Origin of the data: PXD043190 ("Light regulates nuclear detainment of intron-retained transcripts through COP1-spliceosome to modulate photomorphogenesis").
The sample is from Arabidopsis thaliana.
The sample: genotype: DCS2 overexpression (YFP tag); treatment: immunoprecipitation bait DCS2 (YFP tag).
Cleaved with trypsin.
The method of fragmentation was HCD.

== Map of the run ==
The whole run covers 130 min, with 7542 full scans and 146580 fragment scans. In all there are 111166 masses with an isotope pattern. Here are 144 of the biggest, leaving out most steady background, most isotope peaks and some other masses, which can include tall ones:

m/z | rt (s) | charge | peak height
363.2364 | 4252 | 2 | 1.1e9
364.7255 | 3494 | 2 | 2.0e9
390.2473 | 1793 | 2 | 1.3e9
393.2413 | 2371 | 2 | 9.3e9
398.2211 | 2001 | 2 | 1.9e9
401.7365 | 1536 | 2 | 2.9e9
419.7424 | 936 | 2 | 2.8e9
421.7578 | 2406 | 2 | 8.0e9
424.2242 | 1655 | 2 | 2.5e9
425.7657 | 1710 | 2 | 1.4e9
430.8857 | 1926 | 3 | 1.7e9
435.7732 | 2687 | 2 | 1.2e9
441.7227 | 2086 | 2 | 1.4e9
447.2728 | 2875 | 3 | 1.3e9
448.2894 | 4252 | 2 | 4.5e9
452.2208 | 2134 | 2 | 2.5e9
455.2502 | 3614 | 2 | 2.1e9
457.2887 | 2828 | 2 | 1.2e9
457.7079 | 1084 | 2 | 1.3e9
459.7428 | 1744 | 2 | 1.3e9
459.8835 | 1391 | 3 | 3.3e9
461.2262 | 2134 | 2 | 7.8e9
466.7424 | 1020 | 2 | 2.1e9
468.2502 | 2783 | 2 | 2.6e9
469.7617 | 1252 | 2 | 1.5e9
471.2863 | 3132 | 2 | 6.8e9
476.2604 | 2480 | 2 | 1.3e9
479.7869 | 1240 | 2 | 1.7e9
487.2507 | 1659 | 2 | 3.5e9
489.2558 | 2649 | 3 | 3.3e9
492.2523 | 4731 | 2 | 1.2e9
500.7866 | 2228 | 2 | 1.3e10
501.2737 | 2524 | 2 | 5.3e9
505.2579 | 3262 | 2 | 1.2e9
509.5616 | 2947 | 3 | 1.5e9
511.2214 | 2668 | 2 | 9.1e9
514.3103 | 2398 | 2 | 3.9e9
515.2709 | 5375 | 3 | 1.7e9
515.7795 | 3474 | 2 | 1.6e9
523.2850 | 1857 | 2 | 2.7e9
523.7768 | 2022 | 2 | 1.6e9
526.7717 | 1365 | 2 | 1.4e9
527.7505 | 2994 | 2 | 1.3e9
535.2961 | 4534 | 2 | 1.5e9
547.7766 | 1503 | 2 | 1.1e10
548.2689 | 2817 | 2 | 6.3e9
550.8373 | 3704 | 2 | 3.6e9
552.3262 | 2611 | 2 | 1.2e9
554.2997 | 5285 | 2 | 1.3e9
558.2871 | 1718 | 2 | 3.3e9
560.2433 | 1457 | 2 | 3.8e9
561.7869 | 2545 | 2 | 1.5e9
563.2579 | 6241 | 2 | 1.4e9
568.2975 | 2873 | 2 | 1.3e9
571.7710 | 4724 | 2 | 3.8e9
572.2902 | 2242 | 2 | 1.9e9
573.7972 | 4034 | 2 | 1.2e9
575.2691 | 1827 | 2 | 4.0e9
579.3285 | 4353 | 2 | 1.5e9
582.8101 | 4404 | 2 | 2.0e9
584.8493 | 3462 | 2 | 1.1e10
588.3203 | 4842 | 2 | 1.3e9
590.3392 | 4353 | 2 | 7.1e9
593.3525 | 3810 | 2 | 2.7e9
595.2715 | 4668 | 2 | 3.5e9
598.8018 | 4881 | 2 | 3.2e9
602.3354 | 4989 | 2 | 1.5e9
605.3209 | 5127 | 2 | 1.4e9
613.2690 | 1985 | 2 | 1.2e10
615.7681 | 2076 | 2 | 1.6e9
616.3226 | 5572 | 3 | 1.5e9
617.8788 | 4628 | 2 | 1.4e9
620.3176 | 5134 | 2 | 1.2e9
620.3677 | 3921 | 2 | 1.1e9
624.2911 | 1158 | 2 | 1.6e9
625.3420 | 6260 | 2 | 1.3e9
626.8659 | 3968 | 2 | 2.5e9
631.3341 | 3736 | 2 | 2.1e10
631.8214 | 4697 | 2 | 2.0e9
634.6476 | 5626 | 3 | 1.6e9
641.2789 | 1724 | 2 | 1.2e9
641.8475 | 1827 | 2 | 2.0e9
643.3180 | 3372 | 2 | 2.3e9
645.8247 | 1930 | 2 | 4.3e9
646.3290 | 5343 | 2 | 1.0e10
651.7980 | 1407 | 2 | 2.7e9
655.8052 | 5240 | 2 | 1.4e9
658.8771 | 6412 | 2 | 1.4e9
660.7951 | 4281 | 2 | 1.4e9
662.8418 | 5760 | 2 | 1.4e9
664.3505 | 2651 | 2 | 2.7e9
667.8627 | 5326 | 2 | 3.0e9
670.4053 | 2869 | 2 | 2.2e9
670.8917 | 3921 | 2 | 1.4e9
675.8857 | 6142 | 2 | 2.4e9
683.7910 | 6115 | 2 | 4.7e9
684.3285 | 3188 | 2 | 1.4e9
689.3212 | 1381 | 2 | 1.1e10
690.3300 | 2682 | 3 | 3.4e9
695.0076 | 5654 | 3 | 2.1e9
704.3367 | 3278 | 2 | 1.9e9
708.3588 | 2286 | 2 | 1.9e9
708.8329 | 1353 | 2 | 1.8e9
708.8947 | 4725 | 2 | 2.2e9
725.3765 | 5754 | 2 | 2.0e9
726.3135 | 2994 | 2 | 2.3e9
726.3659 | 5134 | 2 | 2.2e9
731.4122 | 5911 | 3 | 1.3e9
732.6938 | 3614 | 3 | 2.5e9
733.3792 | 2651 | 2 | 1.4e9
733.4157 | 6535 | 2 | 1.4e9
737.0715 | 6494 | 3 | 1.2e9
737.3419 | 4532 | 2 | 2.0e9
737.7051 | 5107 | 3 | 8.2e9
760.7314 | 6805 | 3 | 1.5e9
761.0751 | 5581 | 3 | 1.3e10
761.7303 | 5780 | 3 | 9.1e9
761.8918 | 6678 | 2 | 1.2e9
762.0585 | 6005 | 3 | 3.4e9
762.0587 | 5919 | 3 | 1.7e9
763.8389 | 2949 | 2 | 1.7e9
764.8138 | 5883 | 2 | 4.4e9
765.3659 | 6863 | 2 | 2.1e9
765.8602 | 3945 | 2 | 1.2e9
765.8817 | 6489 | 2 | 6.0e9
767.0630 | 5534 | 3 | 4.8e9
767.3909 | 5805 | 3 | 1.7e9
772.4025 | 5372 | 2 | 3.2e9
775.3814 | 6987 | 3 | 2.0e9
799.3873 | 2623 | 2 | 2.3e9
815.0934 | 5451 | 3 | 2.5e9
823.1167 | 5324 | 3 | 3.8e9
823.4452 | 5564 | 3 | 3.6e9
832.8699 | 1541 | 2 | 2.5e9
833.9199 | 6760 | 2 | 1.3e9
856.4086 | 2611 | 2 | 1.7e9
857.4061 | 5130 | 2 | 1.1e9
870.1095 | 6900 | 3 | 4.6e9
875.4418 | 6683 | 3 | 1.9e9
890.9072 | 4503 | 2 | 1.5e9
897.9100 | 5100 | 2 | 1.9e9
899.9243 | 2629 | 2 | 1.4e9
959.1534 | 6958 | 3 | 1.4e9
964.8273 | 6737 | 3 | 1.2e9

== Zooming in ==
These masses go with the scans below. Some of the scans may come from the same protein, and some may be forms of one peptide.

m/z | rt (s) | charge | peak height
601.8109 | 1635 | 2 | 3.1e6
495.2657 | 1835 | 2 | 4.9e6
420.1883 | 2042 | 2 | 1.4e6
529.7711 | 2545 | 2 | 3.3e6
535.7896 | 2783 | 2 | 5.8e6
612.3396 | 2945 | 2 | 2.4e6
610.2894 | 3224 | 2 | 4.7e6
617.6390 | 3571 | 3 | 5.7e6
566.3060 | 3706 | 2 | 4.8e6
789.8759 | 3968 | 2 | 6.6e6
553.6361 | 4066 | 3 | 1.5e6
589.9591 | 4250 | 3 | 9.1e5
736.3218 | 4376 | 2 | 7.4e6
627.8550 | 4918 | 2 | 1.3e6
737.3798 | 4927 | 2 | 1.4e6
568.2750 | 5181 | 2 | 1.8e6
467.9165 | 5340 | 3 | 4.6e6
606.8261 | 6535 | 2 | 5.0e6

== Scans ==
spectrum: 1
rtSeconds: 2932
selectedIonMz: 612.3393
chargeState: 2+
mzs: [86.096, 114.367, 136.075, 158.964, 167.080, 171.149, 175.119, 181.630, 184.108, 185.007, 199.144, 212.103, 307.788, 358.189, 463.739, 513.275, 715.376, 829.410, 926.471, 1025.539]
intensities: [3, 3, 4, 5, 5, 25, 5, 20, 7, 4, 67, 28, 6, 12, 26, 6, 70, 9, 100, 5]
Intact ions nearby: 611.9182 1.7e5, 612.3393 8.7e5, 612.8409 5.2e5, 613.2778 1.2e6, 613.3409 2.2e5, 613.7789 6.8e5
Peak annotations: 175.119 y1+; 715.376 y6+; 358.189 y6++; 829.410 y7+; 926.471 y8+; 463.739 y8++; 1025.539 y9+; 513.275 y9++; 199.144 b2+; 171.149 a2+; 184.108 int. PN-CO; 212.103 int. PN
Call: VVVPNPETVNR [0.99]

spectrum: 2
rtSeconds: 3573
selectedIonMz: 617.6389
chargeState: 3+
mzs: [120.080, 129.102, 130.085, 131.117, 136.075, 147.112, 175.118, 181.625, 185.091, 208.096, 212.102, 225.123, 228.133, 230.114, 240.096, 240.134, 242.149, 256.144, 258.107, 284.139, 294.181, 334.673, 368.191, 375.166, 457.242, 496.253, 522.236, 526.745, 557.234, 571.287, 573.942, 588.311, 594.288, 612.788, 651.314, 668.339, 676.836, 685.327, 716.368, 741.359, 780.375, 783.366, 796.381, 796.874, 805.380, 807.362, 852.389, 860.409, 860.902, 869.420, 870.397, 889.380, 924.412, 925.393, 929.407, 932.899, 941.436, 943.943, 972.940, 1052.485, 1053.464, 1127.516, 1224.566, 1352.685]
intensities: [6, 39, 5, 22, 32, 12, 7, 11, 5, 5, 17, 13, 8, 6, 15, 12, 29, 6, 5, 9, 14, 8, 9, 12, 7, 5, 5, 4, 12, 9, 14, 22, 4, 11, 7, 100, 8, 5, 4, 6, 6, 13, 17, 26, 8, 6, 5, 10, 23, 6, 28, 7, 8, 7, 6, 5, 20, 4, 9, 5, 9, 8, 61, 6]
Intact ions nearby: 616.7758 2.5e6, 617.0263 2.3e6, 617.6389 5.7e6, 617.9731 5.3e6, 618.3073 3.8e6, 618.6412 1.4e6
Peak annotations: 147.112 y1+; 294.181 y2+; 457.242 y3+; 571.287 y4+; 668.339 y5+; 334.673 y5++; 783.366 y6+; 870.397 y7+; 941.436 y8+; 1127.516 y9+; 1224.566 y10+; 612.788 y10++; 676.836 y11++; 741.359 y12++; 805.380 y13++; 869.420 y14++; 242.149 b2+; 129.102 y1-H2O+; 130.085 y1-NH3+; 651.314 y5-NH3+; 852.389 y7-H2O+; 924.412 y8-NH3+; 796.381 y13-H2O++; 796.874 y13-NH3++; 860.409 y14-H2O++; 860.902 y14-NH3++; 225.123 b2-NH3+; 212.102 int. PN; 230.114 int. QE-CO; 240.096 int. QE-H2O; 256.144 int. PW-CO; 258.107 int. QE; 284.139 int. PW; 375.166 int. PNY; 522.236 int. PNYF; 557.234 int. PWASD; 120.080 immonium F; 136.075 immonium Y
Call: IQQEKPWASDPNYFK [0.99]

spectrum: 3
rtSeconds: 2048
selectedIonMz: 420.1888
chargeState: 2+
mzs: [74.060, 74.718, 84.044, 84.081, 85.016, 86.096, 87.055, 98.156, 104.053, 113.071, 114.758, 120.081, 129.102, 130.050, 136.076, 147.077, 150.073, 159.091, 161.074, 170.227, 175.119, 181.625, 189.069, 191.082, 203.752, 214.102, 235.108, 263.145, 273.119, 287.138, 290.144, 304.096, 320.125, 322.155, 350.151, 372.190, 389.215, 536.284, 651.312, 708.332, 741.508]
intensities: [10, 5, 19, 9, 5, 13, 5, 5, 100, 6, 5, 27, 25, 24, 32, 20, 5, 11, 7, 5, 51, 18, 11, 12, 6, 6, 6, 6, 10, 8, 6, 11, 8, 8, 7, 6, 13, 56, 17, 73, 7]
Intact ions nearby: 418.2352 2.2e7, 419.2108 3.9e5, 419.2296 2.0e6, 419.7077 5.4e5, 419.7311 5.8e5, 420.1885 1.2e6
Peak annotations: 175.119 y1+; 290.144 y2+; 389.215 y3+; 536.284 y4+; 651.312 y5+; 708.332 y6+; 189.069 b2+; 304.096 b3+; 273.119 y2-NH3+; 372.190 y3-NH3+; 161.074 a2+; 320.125 int. GDF; 104.053 immonium M; 120.081 immonium F
Call: MGDFVDR [0.99]

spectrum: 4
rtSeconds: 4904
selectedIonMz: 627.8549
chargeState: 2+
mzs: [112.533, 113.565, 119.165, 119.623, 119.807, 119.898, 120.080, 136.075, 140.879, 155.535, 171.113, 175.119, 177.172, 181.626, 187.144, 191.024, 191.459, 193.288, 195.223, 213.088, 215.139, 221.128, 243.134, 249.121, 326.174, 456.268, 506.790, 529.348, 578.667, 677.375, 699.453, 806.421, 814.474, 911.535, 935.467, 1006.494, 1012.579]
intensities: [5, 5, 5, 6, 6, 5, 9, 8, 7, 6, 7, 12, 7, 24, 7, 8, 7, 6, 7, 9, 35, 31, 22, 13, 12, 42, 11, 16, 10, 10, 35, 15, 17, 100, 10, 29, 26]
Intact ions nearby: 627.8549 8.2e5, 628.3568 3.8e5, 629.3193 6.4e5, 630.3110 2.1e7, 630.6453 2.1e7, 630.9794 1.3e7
Peak annotations: 175.119 y1+; 529.348 y4+; 699.453 y6+; 814.474 y7+; 911.535 y8+; 456.268 y8++; 1012.579 y9+; 506.790 y9++; 243.134 b2+; 326.174 b3-H2O+; 215.139 a2+; 171.113 int. AV; 213.088 int. PD
Call: ELTPDAVQILR [0.99]

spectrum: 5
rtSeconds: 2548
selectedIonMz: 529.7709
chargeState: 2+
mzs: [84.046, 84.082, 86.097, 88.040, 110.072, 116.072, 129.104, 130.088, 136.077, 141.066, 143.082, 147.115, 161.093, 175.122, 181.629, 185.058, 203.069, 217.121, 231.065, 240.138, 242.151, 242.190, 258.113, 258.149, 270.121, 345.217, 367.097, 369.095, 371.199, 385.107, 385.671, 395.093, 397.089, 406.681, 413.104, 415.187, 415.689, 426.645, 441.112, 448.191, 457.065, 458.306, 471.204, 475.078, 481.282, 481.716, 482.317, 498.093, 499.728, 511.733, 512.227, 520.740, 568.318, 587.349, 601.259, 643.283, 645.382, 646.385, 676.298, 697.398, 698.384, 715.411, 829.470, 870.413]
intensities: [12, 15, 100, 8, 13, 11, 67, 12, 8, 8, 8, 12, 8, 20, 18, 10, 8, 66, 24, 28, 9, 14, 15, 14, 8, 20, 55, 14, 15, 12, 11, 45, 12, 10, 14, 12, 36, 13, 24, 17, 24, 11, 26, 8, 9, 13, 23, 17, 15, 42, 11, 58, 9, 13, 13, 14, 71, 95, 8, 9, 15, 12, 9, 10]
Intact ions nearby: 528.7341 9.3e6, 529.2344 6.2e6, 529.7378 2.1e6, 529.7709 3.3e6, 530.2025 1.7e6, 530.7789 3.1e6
Peak annotations: 217.121 y2+; 345.217 y3+; 458.306 y4+; 587.349 y5+; 715.411 y6+; 231.065 b2+; 601.259 b5+; 697.398 y6-H2O+; 698.384 y6-NH3+; 88.040 a1+; 203.069 a2+; 371.199 int. IQE; 84.046 immonium E-H2O; 84.082 immonium K-NH3; 86.097 immonium L/I
Call: DDIQELKPT [0.99]

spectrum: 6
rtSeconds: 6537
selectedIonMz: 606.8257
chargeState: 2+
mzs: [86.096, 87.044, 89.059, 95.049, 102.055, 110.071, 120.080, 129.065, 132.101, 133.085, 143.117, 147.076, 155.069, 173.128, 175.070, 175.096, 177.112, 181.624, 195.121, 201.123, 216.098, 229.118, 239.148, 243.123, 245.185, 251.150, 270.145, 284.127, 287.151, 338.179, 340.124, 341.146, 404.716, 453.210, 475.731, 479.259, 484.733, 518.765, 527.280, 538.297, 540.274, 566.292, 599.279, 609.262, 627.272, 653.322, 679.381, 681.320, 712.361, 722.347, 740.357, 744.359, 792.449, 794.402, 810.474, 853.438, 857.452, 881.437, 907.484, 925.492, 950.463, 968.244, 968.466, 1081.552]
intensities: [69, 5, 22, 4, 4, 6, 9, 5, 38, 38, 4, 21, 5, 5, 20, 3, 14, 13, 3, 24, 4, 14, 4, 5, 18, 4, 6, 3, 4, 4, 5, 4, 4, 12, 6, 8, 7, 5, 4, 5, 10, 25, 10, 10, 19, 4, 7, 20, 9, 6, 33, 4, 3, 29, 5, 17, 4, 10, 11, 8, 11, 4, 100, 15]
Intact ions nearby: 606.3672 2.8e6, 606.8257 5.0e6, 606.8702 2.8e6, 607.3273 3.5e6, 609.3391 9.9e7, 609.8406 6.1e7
Peak annotations: 132.101 y1+; 245.185 y2+; 810.474 y7+; 925.492 y8+; 175.070 b2+; 627.272 b6+; 740.357 b7+; 853.438 b8+; 968.466 b9+; 484.733 b9++; 1081.552 b10+; 792.449 y7-H2O+; 907.484 y8-H2O+; 270.145 b3-H2O+; 609.262 b6-H2O+; 722.347 b7-H2O+; 950.463 b9-H2O+; 475.731 b9-H2O++; 147.076 a2+; 599.279 a6+; 712.361 a7+; 173.128 int. SL-CO; 201.123 int. SL; 229.118 int. LD; 251.150 int. HL; 338.179 int. SHL; 340.124 int. DSH; 453.210 int. LDSH; 479.259 int. HLLD; 86.096 immonium L/I; 110.071 immonium H
Call: SSLDSHLLDLL [0.99]

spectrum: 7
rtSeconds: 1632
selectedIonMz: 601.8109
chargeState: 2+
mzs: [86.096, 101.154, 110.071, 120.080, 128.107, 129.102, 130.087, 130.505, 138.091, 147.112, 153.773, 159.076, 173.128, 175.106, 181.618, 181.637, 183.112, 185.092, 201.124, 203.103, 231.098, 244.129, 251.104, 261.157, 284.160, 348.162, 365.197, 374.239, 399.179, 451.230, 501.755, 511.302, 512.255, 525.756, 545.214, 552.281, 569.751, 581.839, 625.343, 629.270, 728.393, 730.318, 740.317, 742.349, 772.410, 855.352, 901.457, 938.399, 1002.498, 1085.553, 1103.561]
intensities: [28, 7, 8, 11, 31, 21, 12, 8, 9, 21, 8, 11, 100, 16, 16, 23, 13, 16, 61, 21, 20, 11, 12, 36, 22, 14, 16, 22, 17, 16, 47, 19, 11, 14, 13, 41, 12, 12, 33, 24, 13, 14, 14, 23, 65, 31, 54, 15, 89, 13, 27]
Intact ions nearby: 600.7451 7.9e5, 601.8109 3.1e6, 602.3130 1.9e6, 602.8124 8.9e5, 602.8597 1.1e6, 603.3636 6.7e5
Peak annotations: 147.112 y1+; 261.157 y2+; 374.239 y3+; 511.302 y4+; 625.343 y5+; 772.410 y6+; 901.457 y7+; 451.230 y7++; 1002.498 y8+; 501.755 y8++; 1103.561 y9+; 552.281 y9++; 201.124 b2+; 129.102 y1-H2O+; 130.087 y1-NH3+; 244.129 y2-NH3+; 1085.553 y9-H2O+; 183.112 b2-H2O+; 284.160 b3-H2O+; 173.128 a2+; 185.092 int. TT-H2O; 203.103 int. TT; 231.098 int. TE; 399.179 int. FNH; 86.096 immonium L/I; 110.071 immonium H; 120.080 immonium F
Call: VTTEFNHINK [0.99]

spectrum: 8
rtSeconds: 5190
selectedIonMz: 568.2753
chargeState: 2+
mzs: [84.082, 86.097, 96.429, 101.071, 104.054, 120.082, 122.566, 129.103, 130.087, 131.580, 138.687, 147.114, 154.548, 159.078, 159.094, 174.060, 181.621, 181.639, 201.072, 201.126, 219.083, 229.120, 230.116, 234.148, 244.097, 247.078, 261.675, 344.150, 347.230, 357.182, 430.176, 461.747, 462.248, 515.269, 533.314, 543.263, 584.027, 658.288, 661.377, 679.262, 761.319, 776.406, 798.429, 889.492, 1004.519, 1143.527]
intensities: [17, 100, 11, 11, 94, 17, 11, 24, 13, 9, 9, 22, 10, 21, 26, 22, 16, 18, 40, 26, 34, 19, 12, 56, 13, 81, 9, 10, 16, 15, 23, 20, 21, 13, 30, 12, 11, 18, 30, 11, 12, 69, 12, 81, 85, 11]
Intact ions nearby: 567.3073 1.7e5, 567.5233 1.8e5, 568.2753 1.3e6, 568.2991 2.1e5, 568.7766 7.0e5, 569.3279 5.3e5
Peak annotations: 147.114 y1+; 234.148 y2+; 347.230 y3+; 533.314 y4+; 661.377 y5+; 776.406 y6+; 889.492 y7+; 1004.519 y8+; 247.078 b2+; 129.103 y1-H2O+; 130.087 y1-NH3+; 219.083 a2+; 201.126 int. IS; 229.120 int. DL; 244.097 int. DQ; 344.150 int. DLD; 357.182 int. LDQ; 430.176 int. DQW; 515.269 int. QWIS; 543.263 int. LDQW; 84.082 immonium K-NH3; 86.097 immonium L/I; 101.071 immonium Q; 104.054 immonium M; 159.094 immonium W
Call: MDLDQWISK [0.99]

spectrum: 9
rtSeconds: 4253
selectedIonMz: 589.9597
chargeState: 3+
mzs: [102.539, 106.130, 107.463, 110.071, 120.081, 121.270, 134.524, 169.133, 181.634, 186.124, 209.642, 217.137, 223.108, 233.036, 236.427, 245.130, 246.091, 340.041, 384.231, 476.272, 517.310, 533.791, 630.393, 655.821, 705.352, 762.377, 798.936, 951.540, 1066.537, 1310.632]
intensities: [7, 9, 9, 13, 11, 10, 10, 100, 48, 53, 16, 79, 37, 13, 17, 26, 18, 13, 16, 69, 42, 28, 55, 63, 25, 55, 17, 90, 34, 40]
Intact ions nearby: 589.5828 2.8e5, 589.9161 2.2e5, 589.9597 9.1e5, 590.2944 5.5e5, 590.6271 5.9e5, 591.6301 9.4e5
Peak annotations: 517.310 y5+; 630.393 y6+; 384.231 y7++; 951.540 y9+; 476.272 y9++; 533.791 y10++; 1310.632 y12+; 655.821 y12++; 705.352 y13++; 762.377 y14++; 245.130 b2+; 217.137 a2+; 246.091 int. MN; 110.071 immonium H
Call: LMNVDEDPSHLSAIAR [0.99]

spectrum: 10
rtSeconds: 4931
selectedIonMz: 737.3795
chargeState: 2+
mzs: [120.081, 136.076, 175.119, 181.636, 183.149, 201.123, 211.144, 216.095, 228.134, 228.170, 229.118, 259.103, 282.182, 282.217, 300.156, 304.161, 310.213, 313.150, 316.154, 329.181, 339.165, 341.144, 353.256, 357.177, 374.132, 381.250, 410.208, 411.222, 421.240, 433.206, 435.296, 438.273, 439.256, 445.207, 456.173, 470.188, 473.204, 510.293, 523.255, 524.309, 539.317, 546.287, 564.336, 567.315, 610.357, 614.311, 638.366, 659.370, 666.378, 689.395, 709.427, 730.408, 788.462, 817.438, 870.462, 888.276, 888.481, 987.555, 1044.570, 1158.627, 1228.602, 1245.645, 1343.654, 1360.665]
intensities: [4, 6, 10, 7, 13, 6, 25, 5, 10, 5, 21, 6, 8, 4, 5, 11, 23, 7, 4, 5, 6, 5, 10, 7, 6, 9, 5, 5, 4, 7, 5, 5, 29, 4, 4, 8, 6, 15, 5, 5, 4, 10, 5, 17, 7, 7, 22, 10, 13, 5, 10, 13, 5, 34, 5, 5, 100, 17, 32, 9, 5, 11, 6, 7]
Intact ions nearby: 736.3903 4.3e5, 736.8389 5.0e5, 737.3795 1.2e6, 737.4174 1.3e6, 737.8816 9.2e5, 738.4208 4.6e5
Peak annotations: 175.119 y1+; 304.161 y2+; 433.206 y3+; 546.287 y4+; 659.370 y5+; 730.408 y6+; 817.438 y7+; 888.481 y8+; 987.555 y9+; 1044.570 y10+; 1158.627 y11+; 1245.645 y12+; 1360.665 y13+; 229.118 b2+; 316.154 b3+; 870.462 y8-H2O+; 1228.602 y12-NH3+; 614.311 y12-H2O++; 1343.654 y13-NH3+; 470.188 b5-NH3+; 201.123 a2+; 228.134 int. GVA; 259.103 int. SNG; 329.181 int. VASA; 374.132 int. DSNG
Call: IDSNGVASALLEER [0.99]

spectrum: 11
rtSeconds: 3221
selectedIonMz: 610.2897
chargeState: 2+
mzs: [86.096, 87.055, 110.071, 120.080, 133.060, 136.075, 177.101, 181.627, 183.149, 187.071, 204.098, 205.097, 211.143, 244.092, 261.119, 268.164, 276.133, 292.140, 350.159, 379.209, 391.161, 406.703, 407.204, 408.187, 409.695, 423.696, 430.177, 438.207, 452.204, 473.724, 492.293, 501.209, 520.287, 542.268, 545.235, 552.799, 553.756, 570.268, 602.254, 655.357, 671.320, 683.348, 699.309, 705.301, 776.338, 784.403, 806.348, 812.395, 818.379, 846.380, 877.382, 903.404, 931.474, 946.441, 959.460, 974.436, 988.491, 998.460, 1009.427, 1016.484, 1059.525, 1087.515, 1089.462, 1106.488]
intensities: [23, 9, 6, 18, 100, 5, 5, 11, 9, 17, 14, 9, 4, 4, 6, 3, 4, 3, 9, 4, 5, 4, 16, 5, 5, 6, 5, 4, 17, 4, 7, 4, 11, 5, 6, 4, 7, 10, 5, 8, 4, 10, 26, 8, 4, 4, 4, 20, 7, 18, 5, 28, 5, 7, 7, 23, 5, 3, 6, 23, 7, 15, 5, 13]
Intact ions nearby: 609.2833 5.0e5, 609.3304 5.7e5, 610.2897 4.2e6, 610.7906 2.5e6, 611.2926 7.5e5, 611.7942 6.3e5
Peak annotations: 133.060 y1+; 204.098 y2+; 261.119 y3+; 408.187 y4+; 1009.427 y9+; 1106.488 y10+; 553.756 y10++; 211.143 b2+; 520.287 b5+; 683.348 b6+; 812.395 b7+; 406.703 b7++; 959.460 b8+; 1016.484 b9+; 1087.515 b10+; 187.071 y2-NH3+; 244.092 y3-NH3+; 391.161 y4-NH3+; 1089.462 y10-NH3+; 545.235 y10-NH3++; 998.460 b9-H2O+; 183.149 a2+; 492.293 a5+; 655.357 a6+; 988.491 a9+; 1059.525 a10+; 177.101 int. FG-CO; 205.097 int. FG; 276.133 int. FGA; 407.204 int. PTAH; 501.209 int. AHYE; 570.268 int. PTAHY; 699.309 int. PTAHYE; 86.096 immonium L/I; 87.055 immonium N; 110.071 immonium H; 120.080 immonium F; 136.075 immonium Y
Call: IPTAHYEFGAN [0.99]

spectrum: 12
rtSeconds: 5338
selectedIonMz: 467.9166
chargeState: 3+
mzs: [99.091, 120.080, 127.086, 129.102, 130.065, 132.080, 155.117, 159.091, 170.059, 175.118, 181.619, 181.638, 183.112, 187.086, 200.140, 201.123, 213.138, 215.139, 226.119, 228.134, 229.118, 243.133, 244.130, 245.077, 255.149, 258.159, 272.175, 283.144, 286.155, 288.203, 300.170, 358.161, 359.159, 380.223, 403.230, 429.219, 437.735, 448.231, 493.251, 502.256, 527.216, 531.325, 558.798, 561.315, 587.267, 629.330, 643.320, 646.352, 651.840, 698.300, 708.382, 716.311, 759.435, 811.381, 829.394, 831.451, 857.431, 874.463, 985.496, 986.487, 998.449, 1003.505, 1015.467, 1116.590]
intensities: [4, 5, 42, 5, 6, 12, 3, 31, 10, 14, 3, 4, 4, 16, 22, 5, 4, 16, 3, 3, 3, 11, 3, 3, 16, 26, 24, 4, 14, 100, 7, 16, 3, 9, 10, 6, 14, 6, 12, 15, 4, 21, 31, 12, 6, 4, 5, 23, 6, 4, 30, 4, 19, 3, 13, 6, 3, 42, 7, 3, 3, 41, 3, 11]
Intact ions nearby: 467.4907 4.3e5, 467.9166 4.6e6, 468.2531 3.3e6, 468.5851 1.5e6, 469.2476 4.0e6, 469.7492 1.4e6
Peak annotations: 175.118 y1+; 288.203 y2+; 403.230 y3+; 531.325 y4+; 646.352 y5+; 759.435 y6+; 380.223 y6++; 874.463 y7+; 437.735 y7++; 1003.505 y8+; 502.256 y8++; 1116.590 y9+; 558.798 y9++; 651.840 y10++; 286.155 b2+; 629.330 y5-NH3+; 857.431 y7-NH3+; 429.219 y7-NH3++; 985.496 y8-H2O+; 986.487 y8-NH3+; 493.251 y8-H2O++; 258.159 a2+; 201.123 int. DL-CO; 215.139 int. LE-CO; 229.118 int. DL; 243.133 int. LE; 244.130 int. DK; 245.077 int. ED; 272.175 int. WL-CO; 300.170 int. WL; 358.161 int. LED; 359.159 int. DKD; 159.091 immonium W
Call: VWLEDLDKDLR [0.99]

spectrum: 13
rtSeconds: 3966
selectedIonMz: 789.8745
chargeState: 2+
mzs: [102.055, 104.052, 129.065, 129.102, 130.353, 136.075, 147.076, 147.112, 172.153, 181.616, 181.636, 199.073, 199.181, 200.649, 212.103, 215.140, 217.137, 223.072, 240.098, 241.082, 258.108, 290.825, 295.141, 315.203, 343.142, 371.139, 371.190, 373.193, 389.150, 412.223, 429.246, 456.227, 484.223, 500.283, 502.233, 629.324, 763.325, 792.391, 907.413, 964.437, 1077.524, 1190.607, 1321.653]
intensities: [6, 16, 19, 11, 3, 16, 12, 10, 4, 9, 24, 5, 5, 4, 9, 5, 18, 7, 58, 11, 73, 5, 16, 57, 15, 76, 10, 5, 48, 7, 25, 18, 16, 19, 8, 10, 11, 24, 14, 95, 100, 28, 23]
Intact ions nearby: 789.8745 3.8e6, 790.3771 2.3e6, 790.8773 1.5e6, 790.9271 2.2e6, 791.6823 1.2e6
Peak annotations: 147.112 y1+; 315.203 y3+; 429.246 y4+; 500.283 y5+; 629.324 y6+; 792.391 y7+; 907.413 y8+; 964.437 y9+; 1077.524 y10+; 1190.607 y11+; 1321.653 y12+; 258.108 b2+; 389.150 b3+; 502.233 b4+; 129.102 y1-H2O+; 412.223 y4-NH3+; 240.098 b2-H2O+; 241.082 b2-NH3+; 371.139 b3-H2O+; 484.223 b4-H2O+; 102.055 a1+; 212.103 int. NP; 373.193 int. QMI; 104.052 immonium M; 136.075 immonium Y
Call: EQMILGDYEANPAK [0.99]

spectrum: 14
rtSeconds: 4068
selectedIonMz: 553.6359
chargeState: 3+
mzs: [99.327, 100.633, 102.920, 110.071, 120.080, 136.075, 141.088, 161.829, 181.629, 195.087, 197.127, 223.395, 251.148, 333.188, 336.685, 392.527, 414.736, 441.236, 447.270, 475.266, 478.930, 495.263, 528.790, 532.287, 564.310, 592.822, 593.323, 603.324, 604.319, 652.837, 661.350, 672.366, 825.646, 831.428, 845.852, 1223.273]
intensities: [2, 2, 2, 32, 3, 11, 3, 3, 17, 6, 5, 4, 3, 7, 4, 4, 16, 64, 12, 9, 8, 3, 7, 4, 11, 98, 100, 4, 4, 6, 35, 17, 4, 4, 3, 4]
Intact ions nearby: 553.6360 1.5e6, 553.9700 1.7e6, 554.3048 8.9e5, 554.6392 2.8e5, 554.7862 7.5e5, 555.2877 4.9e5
Peak annotations: 333.188 y3+; 672.366 y6+; 336.685 y6++; 414.736 y7++; 528.790 y9++; 564.310 y10++; 592.822 y11++; 661.350 y12++; 441.236 y12+++; 478.930 y13+++; 475.266 b4+; 532.287 b5+; 603.324 b6+; 831.428 b8+; 652.837 y12-NH3++; 197.127 a2+; 447.270 a4+; 195.087 int. HG; 251.148 int. IH; 110.071 immonium H; 593.323 y11++ M+1
Call: [Gln->pyro-Glu]-QIIHGALDRPLETGR [0.99]

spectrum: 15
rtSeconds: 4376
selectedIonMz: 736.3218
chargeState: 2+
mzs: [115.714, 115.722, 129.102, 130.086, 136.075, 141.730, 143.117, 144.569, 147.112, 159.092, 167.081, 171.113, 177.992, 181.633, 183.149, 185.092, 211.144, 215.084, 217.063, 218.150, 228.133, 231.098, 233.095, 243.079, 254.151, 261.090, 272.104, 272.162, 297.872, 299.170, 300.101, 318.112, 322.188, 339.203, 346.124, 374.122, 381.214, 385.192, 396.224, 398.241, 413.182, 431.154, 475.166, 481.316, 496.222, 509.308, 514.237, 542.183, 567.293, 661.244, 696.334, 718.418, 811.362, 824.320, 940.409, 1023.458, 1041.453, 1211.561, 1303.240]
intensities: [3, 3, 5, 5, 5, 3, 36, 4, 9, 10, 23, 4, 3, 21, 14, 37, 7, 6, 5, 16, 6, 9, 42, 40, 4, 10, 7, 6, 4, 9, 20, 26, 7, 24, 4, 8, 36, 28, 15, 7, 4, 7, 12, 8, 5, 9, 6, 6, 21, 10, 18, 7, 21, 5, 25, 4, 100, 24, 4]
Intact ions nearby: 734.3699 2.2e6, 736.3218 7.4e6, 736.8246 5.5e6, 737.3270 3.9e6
Peak annotations: 147.112 y1+; 218.150 y2+; 381.214 y3+; 567.293 y4+; 696.334 y5+; 811.362 y6+; 940.409 y7+; 1041.453 y8+; 1211.561 y10+; 261.090 b2+; 318.112 b3+; 129.102 y1-H2O+; 130.086 y1-NH3+; 243.079 b2-H2O+; 300.101 b3-H2O+; 413.182 b4-H2O+; 514.237 b5-H2O+; 233.095 a2+; 143.117 int. GI-CO; 171.113 int. GI; 231.098 int. TE; 254.151 int. GIT-H2O; 272.162 int. GIT; 346.124 int. TED; 374.122 int. EDE; 431.154 int. DEW; 475.166 int. TEDE; 136.075 immonium Y; 159.092 immonium W
Call: EMGITEDEWYAK [0.99]

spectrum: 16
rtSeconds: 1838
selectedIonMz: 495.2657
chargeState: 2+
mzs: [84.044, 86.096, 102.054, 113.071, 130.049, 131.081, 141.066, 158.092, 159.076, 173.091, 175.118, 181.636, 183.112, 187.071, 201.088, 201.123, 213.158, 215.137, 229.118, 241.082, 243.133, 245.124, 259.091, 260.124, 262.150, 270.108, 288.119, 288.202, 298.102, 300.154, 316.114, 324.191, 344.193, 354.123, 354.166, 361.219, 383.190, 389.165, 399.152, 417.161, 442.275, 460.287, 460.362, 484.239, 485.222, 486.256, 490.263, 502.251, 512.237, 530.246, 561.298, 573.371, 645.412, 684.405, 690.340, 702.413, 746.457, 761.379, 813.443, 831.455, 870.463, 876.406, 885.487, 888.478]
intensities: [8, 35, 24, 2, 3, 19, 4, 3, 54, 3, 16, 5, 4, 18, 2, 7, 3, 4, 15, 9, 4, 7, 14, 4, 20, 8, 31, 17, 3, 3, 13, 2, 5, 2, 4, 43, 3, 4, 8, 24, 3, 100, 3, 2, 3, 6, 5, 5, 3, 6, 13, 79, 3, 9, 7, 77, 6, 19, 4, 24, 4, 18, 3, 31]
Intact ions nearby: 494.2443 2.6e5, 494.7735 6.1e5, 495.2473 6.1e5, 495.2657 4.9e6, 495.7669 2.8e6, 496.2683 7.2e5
Peak annotations: 175.118 y1+; 262.150 y2+; 361.219 y3+; 460.287 y4+; 573.371 y5+; 702.413 y6+; 831.455 y7+; 888.478 y8+; 159.076 b2+; 288.119 b3+; 417.161 b4+; 530.246 b5+; 158.092 y1-NH3+; 245.124 y2-NH3+; 344.193 y3-NH3+; 442.275 y4-H2O+; 684.405 y6-H2O+; 813.443 y7-H2O+; 870.463 y8-H2O+; 141.066 b2-H2O+; 270.108 b3-H2O+; 399.152 b4-H2O+; 512.237 b5-H2O+; 131.081 a2+; 260.124 a3+; 389.165 a4+; 502.251 a5+; 486.256 parent-H2O++; 187.071 int. GE; 213.158 int. IV; 215.137 int. EI-CO; 241.082 int. EE-H2O; 243.133 int. EI; 259.091 int. EE; 298.102 int. GEE-H2O; 316.114 int. GEE; 84.044 immonium E-H2O; 86.096 immonium L/I; 102.054 immonium E
Call: TGEEIVVSR [0.99]
Apparently also in the isolation window: IDAEASDLR (2+, m/z 495.25): 229.118 b2+; 288.202 y2+; 300.154 b3+; 490.263 y4+; 561.298 y5+; 690.340 y6+; 761.379 y7+; 876.406 y8+

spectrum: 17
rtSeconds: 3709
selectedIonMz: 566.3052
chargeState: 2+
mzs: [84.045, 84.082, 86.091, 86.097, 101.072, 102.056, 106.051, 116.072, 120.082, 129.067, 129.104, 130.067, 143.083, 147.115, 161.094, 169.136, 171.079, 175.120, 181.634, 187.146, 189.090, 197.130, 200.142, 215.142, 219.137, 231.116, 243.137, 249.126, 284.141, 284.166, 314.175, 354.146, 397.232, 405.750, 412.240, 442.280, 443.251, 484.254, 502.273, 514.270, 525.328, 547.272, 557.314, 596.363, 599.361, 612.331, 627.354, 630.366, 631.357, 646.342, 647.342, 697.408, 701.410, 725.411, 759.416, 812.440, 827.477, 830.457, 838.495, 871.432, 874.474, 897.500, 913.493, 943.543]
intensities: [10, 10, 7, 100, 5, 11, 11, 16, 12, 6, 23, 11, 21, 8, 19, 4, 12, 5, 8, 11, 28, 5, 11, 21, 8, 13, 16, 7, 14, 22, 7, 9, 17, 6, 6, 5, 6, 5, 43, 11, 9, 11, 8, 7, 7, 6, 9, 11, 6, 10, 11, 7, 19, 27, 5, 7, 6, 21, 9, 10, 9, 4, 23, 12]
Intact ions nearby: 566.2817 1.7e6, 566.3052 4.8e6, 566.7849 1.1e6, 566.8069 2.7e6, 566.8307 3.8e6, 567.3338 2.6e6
Peak annotations: 106.051 y1+; 219.137 y2+; 502.273 y4+; 630.366 y5+; 701.410 y6+; 830.457 y7+; 943.543 y8+; 189.090 b2+; 913.493 b8+; 812.440 y7-H2O+; 171.079 b2-H2O+; 284.166 b3-H2O+; 484.254 b5-H2O+; 161.094 a2+; 557.314 parent-H2O++; 187.146 int. TL-CO; 197.130 int. TL-H2O; 200.142 int. AK; 215.142 int. TL; 243.137 int. LE; 314.175 int. LEA; 397.232 int. PWI; 412.240 int. KPW; 525.328 int. KPWI; 84.045 immonium E-H2O; 84.082 immonium K-NH3; 86.097 immonium L/I; 102.056 immonium E
Call: STLEAKPWIS [0.99]

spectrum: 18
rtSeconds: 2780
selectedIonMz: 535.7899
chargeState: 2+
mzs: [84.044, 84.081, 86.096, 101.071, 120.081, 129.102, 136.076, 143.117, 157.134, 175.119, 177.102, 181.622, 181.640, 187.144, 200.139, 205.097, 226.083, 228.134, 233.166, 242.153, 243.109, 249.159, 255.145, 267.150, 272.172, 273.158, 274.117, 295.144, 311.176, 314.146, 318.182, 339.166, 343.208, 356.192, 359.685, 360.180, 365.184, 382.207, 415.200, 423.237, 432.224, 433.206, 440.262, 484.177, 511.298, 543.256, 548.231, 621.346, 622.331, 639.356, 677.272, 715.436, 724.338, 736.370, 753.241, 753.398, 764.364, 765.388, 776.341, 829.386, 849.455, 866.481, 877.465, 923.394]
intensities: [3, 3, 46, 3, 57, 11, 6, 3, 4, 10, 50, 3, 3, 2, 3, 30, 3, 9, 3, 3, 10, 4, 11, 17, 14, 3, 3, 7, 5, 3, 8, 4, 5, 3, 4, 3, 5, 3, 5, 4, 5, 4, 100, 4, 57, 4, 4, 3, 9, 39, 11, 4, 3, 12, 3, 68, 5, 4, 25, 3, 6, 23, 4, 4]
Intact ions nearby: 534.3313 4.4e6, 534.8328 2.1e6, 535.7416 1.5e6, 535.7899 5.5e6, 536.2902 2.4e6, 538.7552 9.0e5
Peak annotations: 175.119 y1+; 272.172 y2+; 343.208 y3+; 440.262 y4+; 511.298 y5+; 639.356 y6+; 753.398 y7+; 866.481 y8+; 205.097 b2+; 318.182 b3+; 432.224 b4+; 255.145 y2-NH3+; 423.237 y4-NH3+; 622.331 y6-NH3+; 736.370 y7-NH3+; 849.455 y8-NH3+; 415.200 b4-NH3+; 543.256 b5-NH3+; 177.102 a2+; 200.139 int. LN-CO; 228.134 int. LN; 243.109 int. NQ; 314.146 int. NQA; 356.192 int. LNQ; 84.044 immonium Q-NH3; 86.096 immonium L/I; 101.071 immonium Q; 120.081 immonium F
Call: GFLNQAPAPR [0.99]

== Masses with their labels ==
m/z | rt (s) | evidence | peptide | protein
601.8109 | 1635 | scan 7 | VTTEFNHINK | Serine/threonine-protein phosphatase (A0A7G2EP35)
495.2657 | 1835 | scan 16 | TGEEIVVSR | Serine/threonine-protein phosphatase (A0A7G2EP35)
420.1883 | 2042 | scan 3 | MGDFVDR | Serine/threonine-protein phosphatase (A0A7G2EP35) (or a close relative)
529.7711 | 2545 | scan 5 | DDIQELKPT | LACS1
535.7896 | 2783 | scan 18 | GFLNQAPAPR | At1g26460
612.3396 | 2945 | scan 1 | VVVPNPETVNR | LACS1
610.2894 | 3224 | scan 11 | IPTAHYEFGAN | Serine/threonine-protein phosphatase (A0A7G2EP35)
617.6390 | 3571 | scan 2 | IQQEKPWASDPNYFK | CSN5A
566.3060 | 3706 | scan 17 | STLEAKPWIS | At1g68590
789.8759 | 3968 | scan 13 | EQMILGDYEANPAK | PTAC10
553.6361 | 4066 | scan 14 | [Gln->pyro-Glu]-QIIHGALDRPLETGR | Uncharacterized protein At2g25800 (O82317)
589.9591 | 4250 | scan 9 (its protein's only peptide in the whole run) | LMNVDEDPSHLSAIAR | MVD2 (rests on one peptide)
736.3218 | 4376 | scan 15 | EMGITEDEWYAK | PTAC10
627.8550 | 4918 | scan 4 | ELTPDAVQILR | Uncharacterized protein At2g25800 (O82317)
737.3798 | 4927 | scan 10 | IDSNGVASALLEER | Serine/threonine-protein phosphatase (A0A7G2EP35)
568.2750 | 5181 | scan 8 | MDLDQWISK | Serine/threonine-protein phosphatase (A0A7G2EP35) (or a close relative)
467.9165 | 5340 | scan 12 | VWLEDLDKDLR | PTAC10
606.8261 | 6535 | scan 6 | SSLDSHLLDLL | CSN5A (or a close relative)

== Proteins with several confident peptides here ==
- Scans 1 and 5: 2 peptides of Long chain acyl-CoA synthetase 1 (LACS1, O22898). These scans cover residues 306-314 and 559-569 of its 660 residues.
- Scans 2 and 6: 2 peptides of COP9 signalosome complex subunit 5a (CSN5A, Q8LAZ7). These scans cover residues 43-57 and 235-245 of its 357 residues. 1 of the peptides could also come from a close relative.
- Scans 3, 7, 8, 10, 11 and 16: 6 peptides of Serine/threonine-protein phosphatase (AT9943_LOCUS11533, A0A7G2EP35). These scans cover residues 1-9, 58-64, 199-208, 585-593, 930-940 and 1108-1121 of its 1150 residues. 2 of the peptides could also come from a close relative.
- Scans 4 and 14: 2 peptides of Uncharacterized protein At2g25800 (At2g25800, O82317). These scans cover residues 237-251 and 544-554 of its 993 residues.
- Scans 12, 13 and 15: 3 peptides of Protein PLASTID TRANSCRIPTIONALLY ACTIVE 10 (PTAC10, F4JF21). These scans cover residues 127-138, 194-204 and 411-424 of its 668 residues.